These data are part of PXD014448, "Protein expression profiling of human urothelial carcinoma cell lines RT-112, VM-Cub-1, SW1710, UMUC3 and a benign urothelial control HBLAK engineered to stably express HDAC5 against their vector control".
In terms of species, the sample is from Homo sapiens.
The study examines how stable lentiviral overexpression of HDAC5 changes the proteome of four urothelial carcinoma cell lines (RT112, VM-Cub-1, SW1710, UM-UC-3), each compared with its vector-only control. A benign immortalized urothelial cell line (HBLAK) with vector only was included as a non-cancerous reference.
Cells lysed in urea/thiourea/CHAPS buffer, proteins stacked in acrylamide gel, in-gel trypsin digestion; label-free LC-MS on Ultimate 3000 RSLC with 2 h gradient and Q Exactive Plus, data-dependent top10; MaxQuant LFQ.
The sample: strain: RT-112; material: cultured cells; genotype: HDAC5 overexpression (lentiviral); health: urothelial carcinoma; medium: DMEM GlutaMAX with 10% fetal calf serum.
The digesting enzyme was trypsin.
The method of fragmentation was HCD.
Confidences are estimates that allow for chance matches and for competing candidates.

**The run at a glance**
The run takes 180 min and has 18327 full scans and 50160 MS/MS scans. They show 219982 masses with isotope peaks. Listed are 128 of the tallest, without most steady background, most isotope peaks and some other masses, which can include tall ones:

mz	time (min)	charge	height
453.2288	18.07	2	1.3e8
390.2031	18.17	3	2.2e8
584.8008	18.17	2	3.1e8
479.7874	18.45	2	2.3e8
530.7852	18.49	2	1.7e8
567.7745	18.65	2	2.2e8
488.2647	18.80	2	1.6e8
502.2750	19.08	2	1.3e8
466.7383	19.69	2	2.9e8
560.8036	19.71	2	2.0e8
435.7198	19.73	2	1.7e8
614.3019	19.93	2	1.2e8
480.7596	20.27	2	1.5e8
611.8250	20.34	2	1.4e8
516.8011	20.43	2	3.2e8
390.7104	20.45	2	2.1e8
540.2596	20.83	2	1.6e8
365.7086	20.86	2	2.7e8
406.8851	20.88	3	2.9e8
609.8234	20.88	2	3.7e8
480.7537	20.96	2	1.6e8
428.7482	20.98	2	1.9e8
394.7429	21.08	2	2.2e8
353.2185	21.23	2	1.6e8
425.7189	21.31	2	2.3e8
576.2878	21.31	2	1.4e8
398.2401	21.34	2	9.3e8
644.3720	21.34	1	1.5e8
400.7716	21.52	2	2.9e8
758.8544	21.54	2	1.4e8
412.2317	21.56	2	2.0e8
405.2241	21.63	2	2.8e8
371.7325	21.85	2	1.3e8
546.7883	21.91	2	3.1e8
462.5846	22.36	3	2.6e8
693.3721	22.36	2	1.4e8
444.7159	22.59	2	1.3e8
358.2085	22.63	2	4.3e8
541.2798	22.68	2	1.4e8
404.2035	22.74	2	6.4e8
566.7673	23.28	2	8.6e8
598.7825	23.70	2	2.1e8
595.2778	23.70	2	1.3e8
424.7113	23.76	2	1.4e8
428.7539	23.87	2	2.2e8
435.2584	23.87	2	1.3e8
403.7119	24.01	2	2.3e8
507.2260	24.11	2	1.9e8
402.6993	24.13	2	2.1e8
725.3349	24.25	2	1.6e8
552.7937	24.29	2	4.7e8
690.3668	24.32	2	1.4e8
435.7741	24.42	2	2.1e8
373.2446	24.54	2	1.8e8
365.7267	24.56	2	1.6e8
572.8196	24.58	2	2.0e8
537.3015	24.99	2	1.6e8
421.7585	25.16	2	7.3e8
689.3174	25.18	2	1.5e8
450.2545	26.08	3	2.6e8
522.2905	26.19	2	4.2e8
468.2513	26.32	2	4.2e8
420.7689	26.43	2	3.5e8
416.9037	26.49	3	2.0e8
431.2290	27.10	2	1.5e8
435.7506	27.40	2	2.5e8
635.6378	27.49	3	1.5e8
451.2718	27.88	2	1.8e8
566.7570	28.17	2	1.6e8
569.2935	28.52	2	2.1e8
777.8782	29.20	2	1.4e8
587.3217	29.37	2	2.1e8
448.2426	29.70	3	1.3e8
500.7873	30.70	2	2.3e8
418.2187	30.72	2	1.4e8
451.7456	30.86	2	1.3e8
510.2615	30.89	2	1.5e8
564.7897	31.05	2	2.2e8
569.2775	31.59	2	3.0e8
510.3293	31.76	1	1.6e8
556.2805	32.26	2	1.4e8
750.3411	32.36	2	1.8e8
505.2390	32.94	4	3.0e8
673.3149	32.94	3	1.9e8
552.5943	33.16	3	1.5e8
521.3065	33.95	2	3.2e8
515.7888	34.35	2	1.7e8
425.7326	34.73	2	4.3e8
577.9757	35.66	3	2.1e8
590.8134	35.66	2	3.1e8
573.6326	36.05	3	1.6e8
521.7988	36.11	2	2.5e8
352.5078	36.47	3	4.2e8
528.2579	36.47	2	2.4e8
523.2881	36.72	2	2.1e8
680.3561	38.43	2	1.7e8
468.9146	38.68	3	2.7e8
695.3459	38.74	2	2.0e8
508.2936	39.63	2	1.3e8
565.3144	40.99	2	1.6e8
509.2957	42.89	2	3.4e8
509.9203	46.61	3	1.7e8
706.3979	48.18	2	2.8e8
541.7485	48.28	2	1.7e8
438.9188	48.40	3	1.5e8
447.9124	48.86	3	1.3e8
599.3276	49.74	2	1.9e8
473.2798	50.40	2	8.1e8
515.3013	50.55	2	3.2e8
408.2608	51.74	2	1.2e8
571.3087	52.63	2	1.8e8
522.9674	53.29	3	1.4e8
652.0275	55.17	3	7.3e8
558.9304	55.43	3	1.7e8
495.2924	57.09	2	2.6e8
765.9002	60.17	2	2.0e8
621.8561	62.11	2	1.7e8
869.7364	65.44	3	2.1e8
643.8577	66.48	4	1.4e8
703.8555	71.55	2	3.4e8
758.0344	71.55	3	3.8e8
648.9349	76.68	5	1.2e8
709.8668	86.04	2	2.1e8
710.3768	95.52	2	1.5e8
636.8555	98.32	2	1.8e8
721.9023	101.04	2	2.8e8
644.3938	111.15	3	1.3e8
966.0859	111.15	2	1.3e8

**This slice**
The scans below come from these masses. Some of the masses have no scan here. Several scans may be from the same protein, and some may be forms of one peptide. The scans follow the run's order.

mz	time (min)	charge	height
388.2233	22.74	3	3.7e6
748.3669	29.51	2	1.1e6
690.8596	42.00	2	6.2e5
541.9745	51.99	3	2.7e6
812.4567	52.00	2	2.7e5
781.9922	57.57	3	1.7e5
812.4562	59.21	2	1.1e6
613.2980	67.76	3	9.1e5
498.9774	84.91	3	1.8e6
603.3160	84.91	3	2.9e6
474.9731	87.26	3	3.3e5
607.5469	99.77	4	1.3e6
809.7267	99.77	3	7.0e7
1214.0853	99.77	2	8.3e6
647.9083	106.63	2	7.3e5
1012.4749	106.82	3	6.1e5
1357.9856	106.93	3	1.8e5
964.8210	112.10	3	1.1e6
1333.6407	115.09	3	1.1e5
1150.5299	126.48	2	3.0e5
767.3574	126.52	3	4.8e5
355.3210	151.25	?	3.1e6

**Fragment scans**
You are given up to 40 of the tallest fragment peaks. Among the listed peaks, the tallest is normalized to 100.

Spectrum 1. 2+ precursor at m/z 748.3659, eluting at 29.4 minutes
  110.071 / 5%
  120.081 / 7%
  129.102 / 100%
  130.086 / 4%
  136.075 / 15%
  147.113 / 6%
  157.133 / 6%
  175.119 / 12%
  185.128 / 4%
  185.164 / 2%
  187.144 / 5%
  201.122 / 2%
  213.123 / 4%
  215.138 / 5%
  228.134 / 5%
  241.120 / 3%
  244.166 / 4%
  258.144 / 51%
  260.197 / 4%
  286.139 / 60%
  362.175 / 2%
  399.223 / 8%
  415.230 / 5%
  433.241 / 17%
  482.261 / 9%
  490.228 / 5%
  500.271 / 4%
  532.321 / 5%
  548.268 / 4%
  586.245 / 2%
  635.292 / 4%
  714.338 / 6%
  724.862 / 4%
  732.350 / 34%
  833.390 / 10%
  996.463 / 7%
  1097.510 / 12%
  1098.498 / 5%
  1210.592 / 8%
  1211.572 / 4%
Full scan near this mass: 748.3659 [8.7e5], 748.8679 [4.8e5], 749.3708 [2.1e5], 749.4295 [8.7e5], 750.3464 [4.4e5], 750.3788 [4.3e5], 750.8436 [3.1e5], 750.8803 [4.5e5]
Best hit: (+57.02)-VEITYTPSDGTQK
Match confidence: 70%
Close rivals: anything else [30%]
Annotation: 129.102 a(1), 130.086 y(1)-NH3, 136.075 immonium Y, 147.113 y(1), 187.144 int(IT-CO), 215.138 int(IT), 258.144 a(2), 286.139 b(2), 399.223 b(3), 415.230 y(4)-H2O, 433.241 y(4), 482.261 b(4)-H2O, 500.271 b(4), 548.268 y(5), 586.245 int(PSDGTQ), 635.292 y(6), 714.338 y(7)-H2O, 732.350 y(7), 833.390 y(8), 996.463 y(9), 1097.510 y(10), 1210.592 y(11)

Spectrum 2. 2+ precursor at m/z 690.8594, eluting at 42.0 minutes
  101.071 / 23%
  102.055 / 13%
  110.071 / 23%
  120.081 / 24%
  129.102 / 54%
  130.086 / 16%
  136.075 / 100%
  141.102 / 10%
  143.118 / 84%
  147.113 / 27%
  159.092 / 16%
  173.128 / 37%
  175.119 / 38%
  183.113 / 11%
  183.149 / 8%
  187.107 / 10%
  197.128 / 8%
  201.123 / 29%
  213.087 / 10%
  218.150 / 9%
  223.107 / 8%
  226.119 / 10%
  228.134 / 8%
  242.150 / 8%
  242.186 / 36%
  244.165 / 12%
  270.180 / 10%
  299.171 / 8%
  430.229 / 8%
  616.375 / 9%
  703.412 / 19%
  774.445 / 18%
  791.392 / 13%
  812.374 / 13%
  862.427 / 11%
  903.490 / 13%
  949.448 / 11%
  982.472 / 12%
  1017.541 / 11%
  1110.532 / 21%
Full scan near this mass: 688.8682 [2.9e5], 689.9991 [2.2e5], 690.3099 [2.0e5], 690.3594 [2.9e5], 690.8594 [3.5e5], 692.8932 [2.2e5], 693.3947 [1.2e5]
Best hit: ISYNEASSQLLR
Match confidence: 99%
Annotation: 101.071 immonium Q, 102.055 immonium E, 136.075 immonium Y, 173.128 a(2), 175.119 y(1), 183.113 b(2)-H2O, 201.123 b(2), 616.375 y(5), 703.412 y(6), 774.445 y(7), 903.490 y(8), 1017.541 y(9)

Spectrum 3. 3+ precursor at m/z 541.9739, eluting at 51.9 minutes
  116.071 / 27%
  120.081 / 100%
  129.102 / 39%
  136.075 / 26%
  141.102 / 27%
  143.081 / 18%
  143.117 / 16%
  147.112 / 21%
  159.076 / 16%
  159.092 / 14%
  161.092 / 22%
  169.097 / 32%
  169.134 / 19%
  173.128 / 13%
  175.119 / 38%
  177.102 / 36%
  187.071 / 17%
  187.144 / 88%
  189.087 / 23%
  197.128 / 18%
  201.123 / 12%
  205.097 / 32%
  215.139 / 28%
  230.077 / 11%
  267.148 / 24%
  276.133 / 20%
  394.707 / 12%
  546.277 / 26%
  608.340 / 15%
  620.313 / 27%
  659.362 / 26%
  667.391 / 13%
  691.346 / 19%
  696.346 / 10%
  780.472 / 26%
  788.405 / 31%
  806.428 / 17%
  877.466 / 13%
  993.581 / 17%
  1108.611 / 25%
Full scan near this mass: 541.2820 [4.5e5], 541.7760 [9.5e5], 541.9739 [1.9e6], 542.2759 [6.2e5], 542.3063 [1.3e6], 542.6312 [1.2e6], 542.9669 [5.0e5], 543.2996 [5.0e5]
Best hit: STITLDGGVLVH(+57.02)VQK
Match confidence: 35%
Close rivals: anything else [65%]
Annotation: 129.102 y(1)-H2O, 147.112 y(1), 161.092 a(2), 189.087 b(2), 667.391 y(5), 780.472 y(6), 993.581 y(9), 1108.611 y(10)

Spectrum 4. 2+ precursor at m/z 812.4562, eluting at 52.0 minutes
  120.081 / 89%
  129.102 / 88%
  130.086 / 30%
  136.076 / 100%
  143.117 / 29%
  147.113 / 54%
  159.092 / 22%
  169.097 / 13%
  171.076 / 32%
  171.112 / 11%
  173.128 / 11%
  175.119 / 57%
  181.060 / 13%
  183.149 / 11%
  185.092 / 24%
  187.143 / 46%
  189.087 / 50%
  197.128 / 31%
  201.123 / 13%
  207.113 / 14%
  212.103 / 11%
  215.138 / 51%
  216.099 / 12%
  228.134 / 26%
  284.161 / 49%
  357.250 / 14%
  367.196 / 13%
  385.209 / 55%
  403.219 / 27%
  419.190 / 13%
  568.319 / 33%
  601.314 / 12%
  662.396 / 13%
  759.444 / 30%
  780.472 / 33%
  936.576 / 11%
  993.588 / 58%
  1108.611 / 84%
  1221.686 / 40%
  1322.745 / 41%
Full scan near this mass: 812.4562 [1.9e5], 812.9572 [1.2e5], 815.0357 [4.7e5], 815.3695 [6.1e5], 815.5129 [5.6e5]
Best hit: STITLDGGVLVH(+57.02)VQK
Match confidence: 70%
Close rivals: anything else [30%]
Annotation: 129.102 y(1)-H2O, 130.086 y(1)-NH3, 147.113 y(1), 171.076 b(2)-H2O, 187.143 int(TI-CO), 189.087 b(2), 197.128 int(TI-H2O), 215.138 int(TI), 228.134 int(VQ), 284.161 b(3)-H2O, 385.209 b(4)-H2O, 403.219 b(4), 568.319 y(4), 780.472 y(6), 993.588 y(9), 1108.611 y(10), 1221.686 y(11), 1322.745 y(12)

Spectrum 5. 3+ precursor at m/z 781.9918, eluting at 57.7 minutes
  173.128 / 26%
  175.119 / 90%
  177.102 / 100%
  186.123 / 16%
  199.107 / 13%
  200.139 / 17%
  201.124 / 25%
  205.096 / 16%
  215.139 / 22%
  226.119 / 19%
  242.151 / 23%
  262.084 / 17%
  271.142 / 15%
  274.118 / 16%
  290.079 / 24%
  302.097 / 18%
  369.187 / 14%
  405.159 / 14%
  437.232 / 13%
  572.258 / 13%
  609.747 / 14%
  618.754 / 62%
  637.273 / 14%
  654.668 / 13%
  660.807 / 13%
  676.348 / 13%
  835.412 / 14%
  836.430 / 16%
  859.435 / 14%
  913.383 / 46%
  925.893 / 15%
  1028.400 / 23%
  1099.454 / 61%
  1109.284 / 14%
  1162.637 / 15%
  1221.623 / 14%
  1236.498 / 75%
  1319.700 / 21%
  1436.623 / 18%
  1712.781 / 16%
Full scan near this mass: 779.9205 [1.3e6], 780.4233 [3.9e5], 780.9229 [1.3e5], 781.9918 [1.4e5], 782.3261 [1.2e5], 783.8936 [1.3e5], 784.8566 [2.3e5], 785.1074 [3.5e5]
Best hit: GFC(+57.02)EGDEISIHADFENTC(+57.02)SR
Match confidence: 90%
Annotation: 173.128 int(IS-CO), 175.119 y(1), 177.102 a(2), 201.124 int(IS), 205.096 b(2), 262.084 int(TC(+57.02)), 290.079 int(C(+57.02)E), 302.097 int(EGD), 405.159 y(3)-NH3, 609.747 y(10)-H2O^2, 618.754 y(10)^2, 637.273 y(5), 913.383 y(7), 925.893 y(16)^2, 1028.400 y(8), 1099.454 y(9), 1236.498 y(10), 1436.623 y(12)

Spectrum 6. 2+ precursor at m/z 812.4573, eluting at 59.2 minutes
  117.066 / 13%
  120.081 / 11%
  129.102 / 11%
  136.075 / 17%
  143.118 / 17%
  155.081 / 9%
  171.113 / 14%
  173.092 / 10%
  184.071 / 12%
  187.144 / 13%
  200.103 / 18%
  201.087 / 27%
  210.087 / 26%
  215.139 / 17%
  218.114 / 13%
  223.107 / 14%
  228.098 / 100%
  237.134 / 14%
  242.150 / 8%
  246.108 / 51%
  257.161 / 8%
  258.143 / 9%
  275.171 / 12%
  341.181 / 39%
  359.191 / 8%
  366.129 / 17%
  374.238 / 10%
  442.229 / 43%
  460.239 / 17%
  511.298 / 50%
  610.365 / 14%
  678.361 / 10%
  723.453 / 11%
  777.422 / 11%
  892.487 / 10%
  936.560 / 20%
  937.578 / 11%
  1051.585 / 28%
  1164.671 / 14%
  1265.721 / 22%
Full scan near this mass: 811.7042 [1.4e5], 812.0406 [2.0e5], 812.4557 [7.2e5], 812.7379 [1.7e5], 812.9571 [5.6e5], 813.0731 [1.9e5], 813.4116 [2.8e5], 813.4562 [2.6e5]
Best hit: (+57.02)-STITLDGGVLVHVQK
Match confidence: 75%
Close rivals: anything else [25%]
Annotation: 117.066 a(1), 129.102 y(1)-H2O, 187.144 int(TI-CO), 215.139 int(TI), 218.114 a(2), 228.098 b(2)-H2O, 237.134 int(VH), 246.108 b(2), 257.161 y(2)-H2O, 258.143 y(2)-NH3, 275.171 y(2), 341.181 b(3)-H2O, 359.191 b(3), 374.238 y(3), 442.229 b(4)-H2O, 460.239 b(4), 511.298 y(4), 610.365 y(5), 723.453 y(6), 936.560 y(9), 1051.585 y(10), 1164.671 y(11), 1265.721 y(12)

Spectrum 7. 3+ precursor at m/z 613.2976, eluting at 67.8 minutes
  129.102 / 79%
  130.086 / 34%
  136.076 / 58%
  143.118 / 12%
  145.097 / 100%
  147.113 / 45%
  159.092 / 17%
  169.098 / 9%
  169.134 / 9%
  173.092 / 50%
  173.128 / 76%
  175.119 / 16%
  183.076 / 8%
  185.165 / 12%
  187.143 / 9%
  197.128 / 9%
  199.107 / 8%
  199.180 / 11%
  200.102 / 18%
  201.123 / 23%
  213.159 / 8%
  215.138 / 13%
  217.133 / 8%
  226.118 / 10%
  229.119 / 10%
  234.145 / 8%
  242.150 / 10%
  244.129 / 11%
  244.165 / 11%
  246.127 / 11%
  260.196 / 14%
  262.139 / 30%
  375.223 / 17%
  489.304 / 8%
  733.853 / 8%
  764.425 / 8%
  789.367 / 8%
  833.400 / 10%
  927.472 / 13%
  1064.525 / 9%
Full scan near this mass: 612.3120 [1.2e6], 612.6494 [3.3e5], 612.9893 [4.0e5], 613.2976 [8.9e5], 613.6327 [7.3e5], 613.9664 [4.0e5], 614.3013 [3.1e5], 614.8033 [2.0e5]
Best hit: TAAQC(+57.02)LEHYEFLLDK
Match confidence: 99%
Annotation: 129.102 y(1)-H2O, 130.086 y(1)-NH3, 136.076 immonium Y, 145.097 a(2), 147.113 y(1), 173.092 b(2), 200.102 int(AQ), 201.123 int(LD-CO), 226.118 b(3)-H2O, 229.119 int(LD), 244.129 b(3), 262.139 y(2), 375.223 y(3), 733.853 y(11)^2, 764.425 y(6), 789.367 y(12)-NH3^2, 833.400 y(13)^2, 927.472 y(7)

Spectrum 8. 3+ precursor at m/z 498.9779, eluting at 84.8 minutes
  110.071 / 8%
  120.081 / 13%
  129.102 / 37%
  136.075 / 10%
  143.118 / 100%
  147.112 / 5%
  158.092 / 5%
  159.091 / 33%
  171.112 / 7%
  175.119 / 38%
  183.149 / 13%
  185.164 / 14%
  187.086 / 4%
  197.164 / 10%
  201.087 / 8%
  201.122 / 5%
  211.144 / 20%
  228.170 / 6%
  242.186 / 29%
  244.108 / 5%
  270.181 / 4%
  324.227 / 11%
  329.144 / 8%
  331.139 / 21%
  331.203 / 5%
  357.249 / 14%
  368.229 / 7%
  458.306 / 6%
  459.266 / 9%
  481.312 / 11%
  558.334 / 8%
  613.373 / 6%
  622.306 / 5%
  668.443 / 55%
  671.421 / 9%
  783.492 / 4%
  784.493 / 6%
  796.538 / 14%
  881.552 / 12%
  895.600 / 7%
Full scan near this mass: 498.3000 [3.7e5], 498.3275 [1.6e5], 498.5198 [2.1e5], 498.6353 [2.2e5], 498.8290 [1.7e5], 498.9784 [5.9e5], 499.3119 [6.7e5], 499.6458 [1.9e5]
Best hit: (+57.02)-LVSGWVKPIIIGR
Match confidence: 85%
Close rivals: anything else [15%]
Annotation: 143.118 a(1), 158.092 y(1)-NH3, 159.091 immonium W, 171.112 b(1), 175.119 y(1), 183.149 int(PI-CO), 211.144 int(PI), 228.170 int(VK), 242.186 a(2), 244.108 int(GW), 270.181 b(2), 324.227 int(PII), 331.139 int(SGW), 458.306 y(4), 613.373 y(11)^2, 668.443 y(6), 796.538 y(7), 895.600 y(8)

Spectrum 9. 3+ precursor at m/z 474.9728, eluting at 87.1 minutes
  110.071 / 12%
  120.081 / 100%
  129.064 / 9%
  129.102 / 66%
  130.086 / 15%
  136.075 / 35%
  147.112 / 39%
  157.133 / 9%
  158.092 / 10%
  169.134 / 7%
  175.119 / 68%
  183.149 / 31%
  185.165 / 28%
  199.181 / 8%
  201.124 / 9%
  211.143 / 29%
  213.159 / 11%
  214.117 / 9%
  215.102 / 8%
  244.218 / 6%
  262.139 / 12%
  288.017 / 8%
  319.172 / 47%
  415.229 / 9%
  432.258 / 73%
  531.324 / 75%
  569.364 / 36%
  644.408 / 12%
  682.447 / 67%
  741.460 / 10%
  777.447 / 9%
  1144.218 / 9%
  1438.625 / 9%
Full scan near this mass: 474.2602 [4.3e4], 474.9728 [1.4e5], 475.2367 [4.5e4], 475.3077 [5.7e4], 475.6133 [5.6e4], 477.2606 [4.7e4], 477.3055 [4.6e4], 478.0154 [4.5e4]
Best hit: KVILDLPLVIGSR
Match confidence: 99%
Annotation: 158.092 y(1)-NH3, 175.119 y(1), 185.165 int(VI-CO), 211.143 b(2)-NH3, 213.159 int(VI), 319.172 y(3), 415.229 y(4)-NH3, 432.258 y(4), 531.324 y(5), 569.364 b(5), 644.408 y(6), 682.447 b(6), 741.460 y(7)

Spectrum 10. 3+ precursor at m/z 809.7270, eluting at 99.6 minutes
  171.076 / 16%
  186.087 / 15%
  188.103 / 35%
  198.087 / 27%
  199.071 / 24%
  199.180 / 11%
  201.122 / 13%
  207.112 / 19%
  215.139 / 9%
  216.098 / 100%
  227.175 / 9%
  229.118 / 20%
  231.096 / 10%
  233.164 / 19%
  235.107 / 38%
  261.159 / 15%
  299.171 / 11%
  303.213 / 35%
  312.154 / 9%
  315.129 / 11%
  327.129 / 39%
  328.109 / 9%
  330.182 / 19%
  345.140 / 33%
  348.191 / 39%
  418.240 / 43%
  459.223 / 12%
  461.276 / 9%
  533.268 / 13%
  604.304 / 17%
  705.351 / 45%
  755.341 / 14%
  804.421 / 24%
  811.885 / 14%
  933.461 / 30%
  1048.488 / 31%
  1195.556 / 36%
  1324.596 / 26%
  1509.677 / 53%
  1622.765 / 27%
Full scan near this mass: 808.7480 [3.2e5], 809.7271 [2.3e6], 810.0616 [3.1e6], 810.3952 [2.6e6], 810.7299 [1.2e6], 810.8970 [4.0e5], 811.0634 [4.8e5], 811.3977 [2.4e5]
Best hit: NTEISFILGQEFDEVTADDRK
Match confidence: 99%
Annotation: 186.087 int(GQ), 188.103 a(2), 198.087 b(2)-H2O, 199.071 b(2)-NH3, 199.180 int(IL-CO), 201.122 int(IS), 207.112 int(SF-CO), 216.098 b(2), 227.175 int(IL), 229.118 int(EV), 231.096 int(TE), 233.164 int(FI-CO), 235.107 int(SF), 261.159 int(FI), 299.171 int(LGQ), 303.213 y(2), 315.129 int(GQE), 327.129 b(3)-H2O, 330.182 int(ISF-H2O), 345.140 b(3), 348.191 int(ISF), 418.240 y(3), 461.276 int(ISFI), 533.268 y(4), 604.304 y(5), 705.351 y(6), 755.341 y(13)^2, 804.421 y(7), 811.885 y(14)^2, 933.461 y(8), 1048.488 y(9), 1195.556 y(10), 1324.596 y(11), 1509.677 y(13), 1622.765 y(14)

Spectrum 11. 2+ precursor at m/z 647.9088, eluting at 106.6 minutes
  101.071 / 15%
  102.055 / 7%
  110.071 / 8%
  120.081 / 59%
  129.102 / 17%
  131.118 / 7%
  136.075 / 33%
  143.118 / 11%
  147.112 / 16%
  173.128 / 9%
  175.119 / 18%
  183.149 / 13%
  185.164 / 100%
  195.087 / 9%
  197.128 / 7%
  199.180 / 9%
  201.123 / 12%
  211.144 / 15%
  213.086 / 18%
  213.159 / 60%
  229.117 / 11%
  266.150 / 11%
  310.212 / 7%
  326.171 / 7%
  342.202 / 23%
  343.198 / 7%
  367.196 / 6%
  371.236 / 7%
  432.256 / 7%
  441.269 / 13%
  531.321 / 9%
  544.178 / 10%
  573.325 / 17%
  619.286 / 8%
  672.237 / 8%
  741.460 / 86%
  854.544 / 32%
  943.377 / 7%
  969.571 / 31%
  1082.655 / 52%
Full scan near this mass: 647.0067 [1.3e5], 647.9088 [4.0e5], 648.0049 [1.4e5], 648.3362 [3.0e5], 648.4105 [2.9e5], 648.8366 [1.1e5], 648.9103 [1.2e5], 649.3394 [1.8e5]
Compared with scan 9, the neutral mass is about 128.09 Da lighter. The peaks in common include that scan's y(1), y(4), y(5) and y(7). Moved by the same mass: that scan's b(5) to 441.269 (b(4) here).
Best hit: VILDLPLVIGSR
Match confidence: 99%
Annotation: 175.119 y(1), 183.149 int(LP-CO), 185.164 a(2), 201.123 int(LD-CO), 211.144 int(LP), 213.159 b(2), 229.117 int(LD), 310.212 int(PLV), 326.171 int(DLP), 342.202 int(ILD), 371.236 y(7)^2, 432.256 y(4), 441.269 b(4), 531.321 y(5), 741.460 y(7), 854.544 y(8), 969.571 y(9), 1082.655 y(10)

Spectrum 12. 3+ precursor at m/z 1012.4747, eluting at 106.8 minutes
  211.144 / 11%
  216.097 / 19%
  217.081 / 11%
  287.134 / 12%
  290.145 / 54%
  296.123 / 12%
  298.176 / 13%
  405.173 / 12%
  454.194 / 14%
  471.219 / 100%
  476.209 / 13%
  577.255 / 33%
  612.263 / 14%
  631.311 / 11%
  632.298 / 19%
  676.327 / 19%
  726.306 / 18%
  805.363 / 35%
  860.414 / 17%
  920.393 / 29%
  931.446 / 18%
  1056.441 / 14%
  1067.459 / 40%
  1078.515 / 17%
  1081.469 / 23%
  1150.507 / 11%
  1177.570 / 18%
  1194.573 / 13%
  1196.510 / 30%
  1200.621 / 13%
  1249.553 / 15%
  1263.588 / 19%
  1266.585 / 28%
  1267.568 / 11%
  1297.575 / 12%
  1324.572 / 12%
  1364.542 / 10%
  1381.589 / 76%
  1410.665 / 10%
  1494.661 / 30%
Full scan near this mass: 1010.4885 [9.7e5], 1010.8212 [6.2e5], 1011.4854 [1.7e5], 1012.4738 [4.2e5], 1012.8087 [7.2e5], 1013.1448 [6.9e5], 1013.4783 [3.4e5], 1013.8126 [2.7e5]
Best hit: SESTFK(+57.02)NTEISFILGQEFDEVTADDR
Match confidence: 40%
Close rivals: (+57.02)-SESTFKNTEISFILGQEFDEVTADDR [20%]; SESTFKNTE(+57.02)ISFILGQEFDEVTADDR [10%]; anything else [30%]
Annotation, assuming the first: 216.097 int(NT), 217.081 b(2), 290.145 y(2), 405.173 y(3), 476.209 y(4), 577.255 y(5), 632.298 b(11)-H2O^2, 676.327 y(6), 805.363 y(7), 920.393 y(8), 1067.459 y(9), 1081.469 b(9), 1194.573 b(10), 1196.510 y(10), 1263.588 b(11)-H2O, 1324.572 y(11), 1364.542 y(12)-NH3, 1381.589 y(12), 1410.665 b(12)-H2O, 1494.661 y(13)

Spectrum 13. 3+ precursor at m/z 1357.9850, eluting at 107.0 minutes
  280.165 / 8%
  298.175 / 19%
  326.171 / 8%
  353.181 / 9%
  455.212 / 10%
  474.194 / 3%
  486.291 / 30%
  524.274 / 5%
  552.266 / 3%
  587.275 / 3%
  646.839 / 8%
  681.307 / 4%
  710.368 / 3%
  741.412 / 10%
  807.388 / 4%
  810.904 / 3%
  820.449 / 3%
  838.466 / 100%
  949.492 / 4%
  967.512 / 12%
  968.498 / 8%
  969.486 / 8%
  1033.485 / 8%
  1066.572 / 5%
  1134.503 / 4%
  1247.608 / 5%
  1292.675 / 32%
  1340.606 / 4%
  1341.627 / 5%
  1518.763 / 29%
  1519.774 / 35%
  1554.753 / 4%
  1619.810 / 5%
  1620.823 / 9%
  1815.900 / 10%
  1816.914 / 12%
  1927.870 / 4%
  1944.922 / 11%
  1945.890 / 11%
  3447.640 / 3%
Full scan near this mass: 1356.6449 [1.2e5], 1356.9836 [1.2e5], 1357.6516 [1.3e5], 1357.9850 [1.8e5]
Best hit: RGVDYNAEIPFEKKPALGFYDTSEENYQALDADFR at M+3
Match confidence: 30%
Close rivals: anything else [70%]
Annotation: 807.388 y(7), 1247.608 b(22)-H2O^2, 1341.627 y(11), 1519.774 b(13)

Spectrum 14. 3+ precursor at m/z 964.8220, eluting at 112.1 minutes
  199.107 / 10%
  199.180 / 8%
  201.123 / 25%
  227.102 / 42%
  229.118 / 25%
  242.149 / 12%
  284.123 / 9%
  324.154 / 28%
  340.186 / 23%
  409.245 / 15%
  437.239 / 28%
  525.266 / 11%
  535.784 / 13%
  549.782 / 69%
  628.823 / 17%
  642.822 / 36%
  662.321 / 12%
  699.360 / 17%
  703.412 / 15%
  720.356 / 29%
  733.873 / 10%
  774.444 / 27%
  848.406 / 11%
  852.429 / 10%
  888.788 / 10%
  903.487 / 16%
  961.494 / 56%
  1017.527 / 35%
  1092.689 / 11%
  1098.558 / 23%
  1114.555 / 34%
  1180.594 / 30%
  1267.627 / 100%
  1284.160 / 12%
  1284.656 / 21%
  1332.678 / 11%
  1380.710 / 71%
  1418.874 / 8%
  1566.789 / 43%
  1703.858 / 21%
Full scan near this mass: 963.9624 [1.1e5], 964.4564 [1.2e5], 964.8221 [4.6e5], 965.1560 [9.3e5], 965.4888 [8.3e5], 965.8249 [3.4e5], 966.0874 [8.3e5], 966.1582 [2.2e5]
Against scan 2, this peptide measures about 1511.74 Da heavier. Recurring here: that scan's y(6), y(7), y(8) and y(9).
Best hit: VEPPELPADLQHWISYNEASSQLLR
Match confidence: 99%
Annotation: 199.107 int(EP-CO), 201.123 a(2), 227.102 int(EP), 229.118 b(2), 242.149 int(LQ), 284.123 int(PAD), 324.154 int(EPP), 340.186 int(PEL), 437.239 int(PPEL), 525.266 int(PADLQ), 662.321 int(PADLQH), 703.412 y(6), 774.444 y(7), 852.429 y(14)^2, 888.788 y(23)^3, 903.487 y(8), 1017.527 y(9), 1114.555 y(19)^2, 1180.594 y(10), 1267.627 y(11), 1284.160 y(22)^2, 1284.656 y(22)^2 iso1, 1332.678 y(23)^2, 1380.710 y(12), 1566.789 y(13), 1703.858 y(14)

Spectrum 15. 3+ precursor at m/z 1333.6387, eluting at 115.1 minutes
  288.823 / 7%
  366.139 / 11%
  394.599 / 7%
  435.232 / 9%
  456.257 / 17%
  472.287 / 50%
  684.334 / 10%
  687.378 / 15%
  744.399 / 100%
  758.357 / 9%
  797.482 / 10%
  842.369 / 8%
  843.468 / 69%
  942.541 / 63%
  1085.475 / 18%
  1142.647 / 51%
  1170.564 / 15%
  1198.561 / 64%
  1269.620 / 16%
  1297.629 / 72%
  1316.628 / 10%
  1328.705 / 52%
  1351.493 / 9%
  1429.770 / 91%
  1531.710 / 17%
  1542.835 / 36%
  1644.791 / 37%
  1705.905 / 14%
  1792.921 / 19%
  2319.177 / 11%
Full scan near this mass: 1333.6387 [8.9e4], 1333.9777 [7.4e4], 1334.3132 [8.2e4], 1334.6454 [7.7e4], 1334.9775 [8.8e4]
Best hit: RLGEPEDC(+57.02)AGIVSFLC(+57.02)SEDASYITGETVVVGGGTPSRL
Match confidence: 90%
Annotation: 456.257 b(4), 472.287 y(4), 687.378 y(7), 744.399 y(8), 843.468 y(9), 942.541 y(10), 1085.475 b(10), 1142.647 y(12), 1198.561 b(11), 1269.620 a(12), 1297.629 b(12), 1328.705 y(14), 1429.770 y(15), 1531.710 b(14), 1542.835 y(16), 1644.791 b(15), 1705.905 y(17), 1792.921 y(18)

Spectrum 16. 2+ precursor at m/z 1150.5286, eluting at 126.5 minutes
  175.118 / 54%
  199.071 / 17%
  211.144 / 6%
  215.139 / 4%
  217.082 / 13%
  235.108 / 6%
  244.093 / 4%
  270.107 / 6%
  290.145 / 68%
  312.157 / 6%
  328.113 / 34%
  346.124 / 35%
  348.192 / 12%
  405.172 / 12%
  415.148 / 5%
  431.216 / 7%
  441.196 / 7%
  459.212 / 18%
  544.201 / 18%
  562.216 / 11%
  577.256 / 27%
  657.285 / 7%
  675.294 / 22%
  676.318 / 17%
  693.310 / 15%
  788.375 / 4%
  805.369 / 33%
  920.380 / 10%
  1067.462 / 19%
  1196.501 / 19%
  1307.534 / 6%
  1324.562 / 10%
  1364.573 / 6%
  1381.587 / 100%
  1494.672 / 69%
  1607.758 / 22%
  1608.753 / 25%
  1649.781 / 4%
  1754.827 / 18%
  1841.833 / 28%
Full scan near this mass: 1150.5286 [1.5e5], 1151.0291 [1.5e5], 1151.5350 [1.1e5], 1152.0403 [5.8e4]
Best hit: N(+0.98)TEISFILGQEFDEVTADDR
Match confidence: 98%
Annotation: 175.118 y(1), 199.071 b(2)-H2O, 217.082 b(2), 235.108 int(SF), 290.145 y(2), 328.113 b(3)-H2O, 346.124 b(3), 348.192 int(ISF), 405.172 y(3), 431.216 a(4), 441.196 b(4)-H2O, 459.212 b(4), 577.256 y(5), 675.294 b(6)-H2O, 676.318 y(6), 693.310 b(6), 788.375 b(7)-H2O, 805.369 y(7), 920.380 y(8), 1067.462 y(9), 1196.501 y(10), 1307.534 y(11)-NH3, 1324.562 y(11), 1364.573 y(12)-NH3, 1381.587 y(12), 1494.672 y(13), 1607.758 y(14), 1608.753 y(14) iso1, 1754.827 y(15), 1841.833 y(16)

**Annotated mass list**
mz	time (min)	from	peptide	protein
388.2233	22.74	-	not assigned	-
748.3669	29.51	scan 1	(+57.02)-VEITYTPSDGTQK (uncertain)	IDH1, if the peptide is right
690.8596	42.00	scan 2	ISYNEASSQLLR	THEM6
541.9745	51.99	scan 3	STITLDGGVLVH(+57.02)VQK (only a guess)	FABP4, if the peptide is right
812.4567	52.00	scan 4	STITLDGGVLVH(+57.02)VQK (uncertain)	FABP4, if the peptide is right
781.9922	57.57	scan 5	GFC(+57.02)EGDEISIHADFENTC(+57.02)SR	TXNIP
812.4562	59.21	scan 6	(+57.02)-STITLDGGVLVHVQK (uncertain)	FABP4, if the peptide is right
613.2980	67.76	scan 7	TAAQC(+57.02)LEHYEFLLDK	CDC5L
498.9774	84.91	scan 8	(+57.02)-LVSGWVKPIIIGR	IDH1
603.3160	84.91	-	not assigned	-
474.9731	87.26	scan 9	KVILDLPLVIGSR	TXNIP
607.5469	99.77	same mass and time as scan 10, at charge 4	NTEISFILGQEFDEVTADDRK	FABP4
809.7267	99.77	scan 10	NTEISFILGQEFDEVTADDRK	FABP4
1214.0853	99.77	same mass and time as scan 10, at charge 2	NTEISFILGQEFDEVTADDRK	FABP4
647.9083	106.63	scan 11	VILDLPLVIGSR	TXNIP
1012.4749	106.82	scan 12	SESTFK(+57.02)NTEISFILGQEFDEVTADDR (only a guess)	FABP4, if the peptide is right
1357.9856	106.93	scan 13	RGVDYNAEIPFEKKPALGFYDTSEENYQALDADFR at M+3 (only a guess)	CDC5L, if the peptide is right
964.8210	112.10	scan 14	VEPPELPADLQHWISYNEASSQLLR	THEM6
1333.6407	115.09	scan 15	RLGEPEDC(+57.02)AGIVSFLC(+57.02)SEDASYITGETVVVGGGTPSRL	DHRS4
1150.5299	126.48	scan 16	N(+0.98)TEISFILGQEFDEVTADDR	FABP4
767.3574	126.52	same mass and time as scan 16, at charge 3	N(+0.98)TEISFILGQEFDEVTADDR	FABP4
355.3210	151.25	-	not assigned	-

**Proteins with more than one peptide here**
- Scans 2 and 14: 2 peptides of Protein THEM6 (THEM6, Q8WUY1). These scans cover residues 172-196 of its 208 residues.
- Scans 5, 9 and 11: 3 peptides of Thioredoxin-interacting protein (TXNIP, Q9H3M7). These scans cover residues 188-207 and 287-299 of its 391 residues.
- Scans 10 and 16: 2 peptides of Fatty acid-binding protein, adipocyte (FABP4, P15090). These scans cover residues 60-80 of its 132 residues. Scans 3, 4, 6 and 12 may belong here too.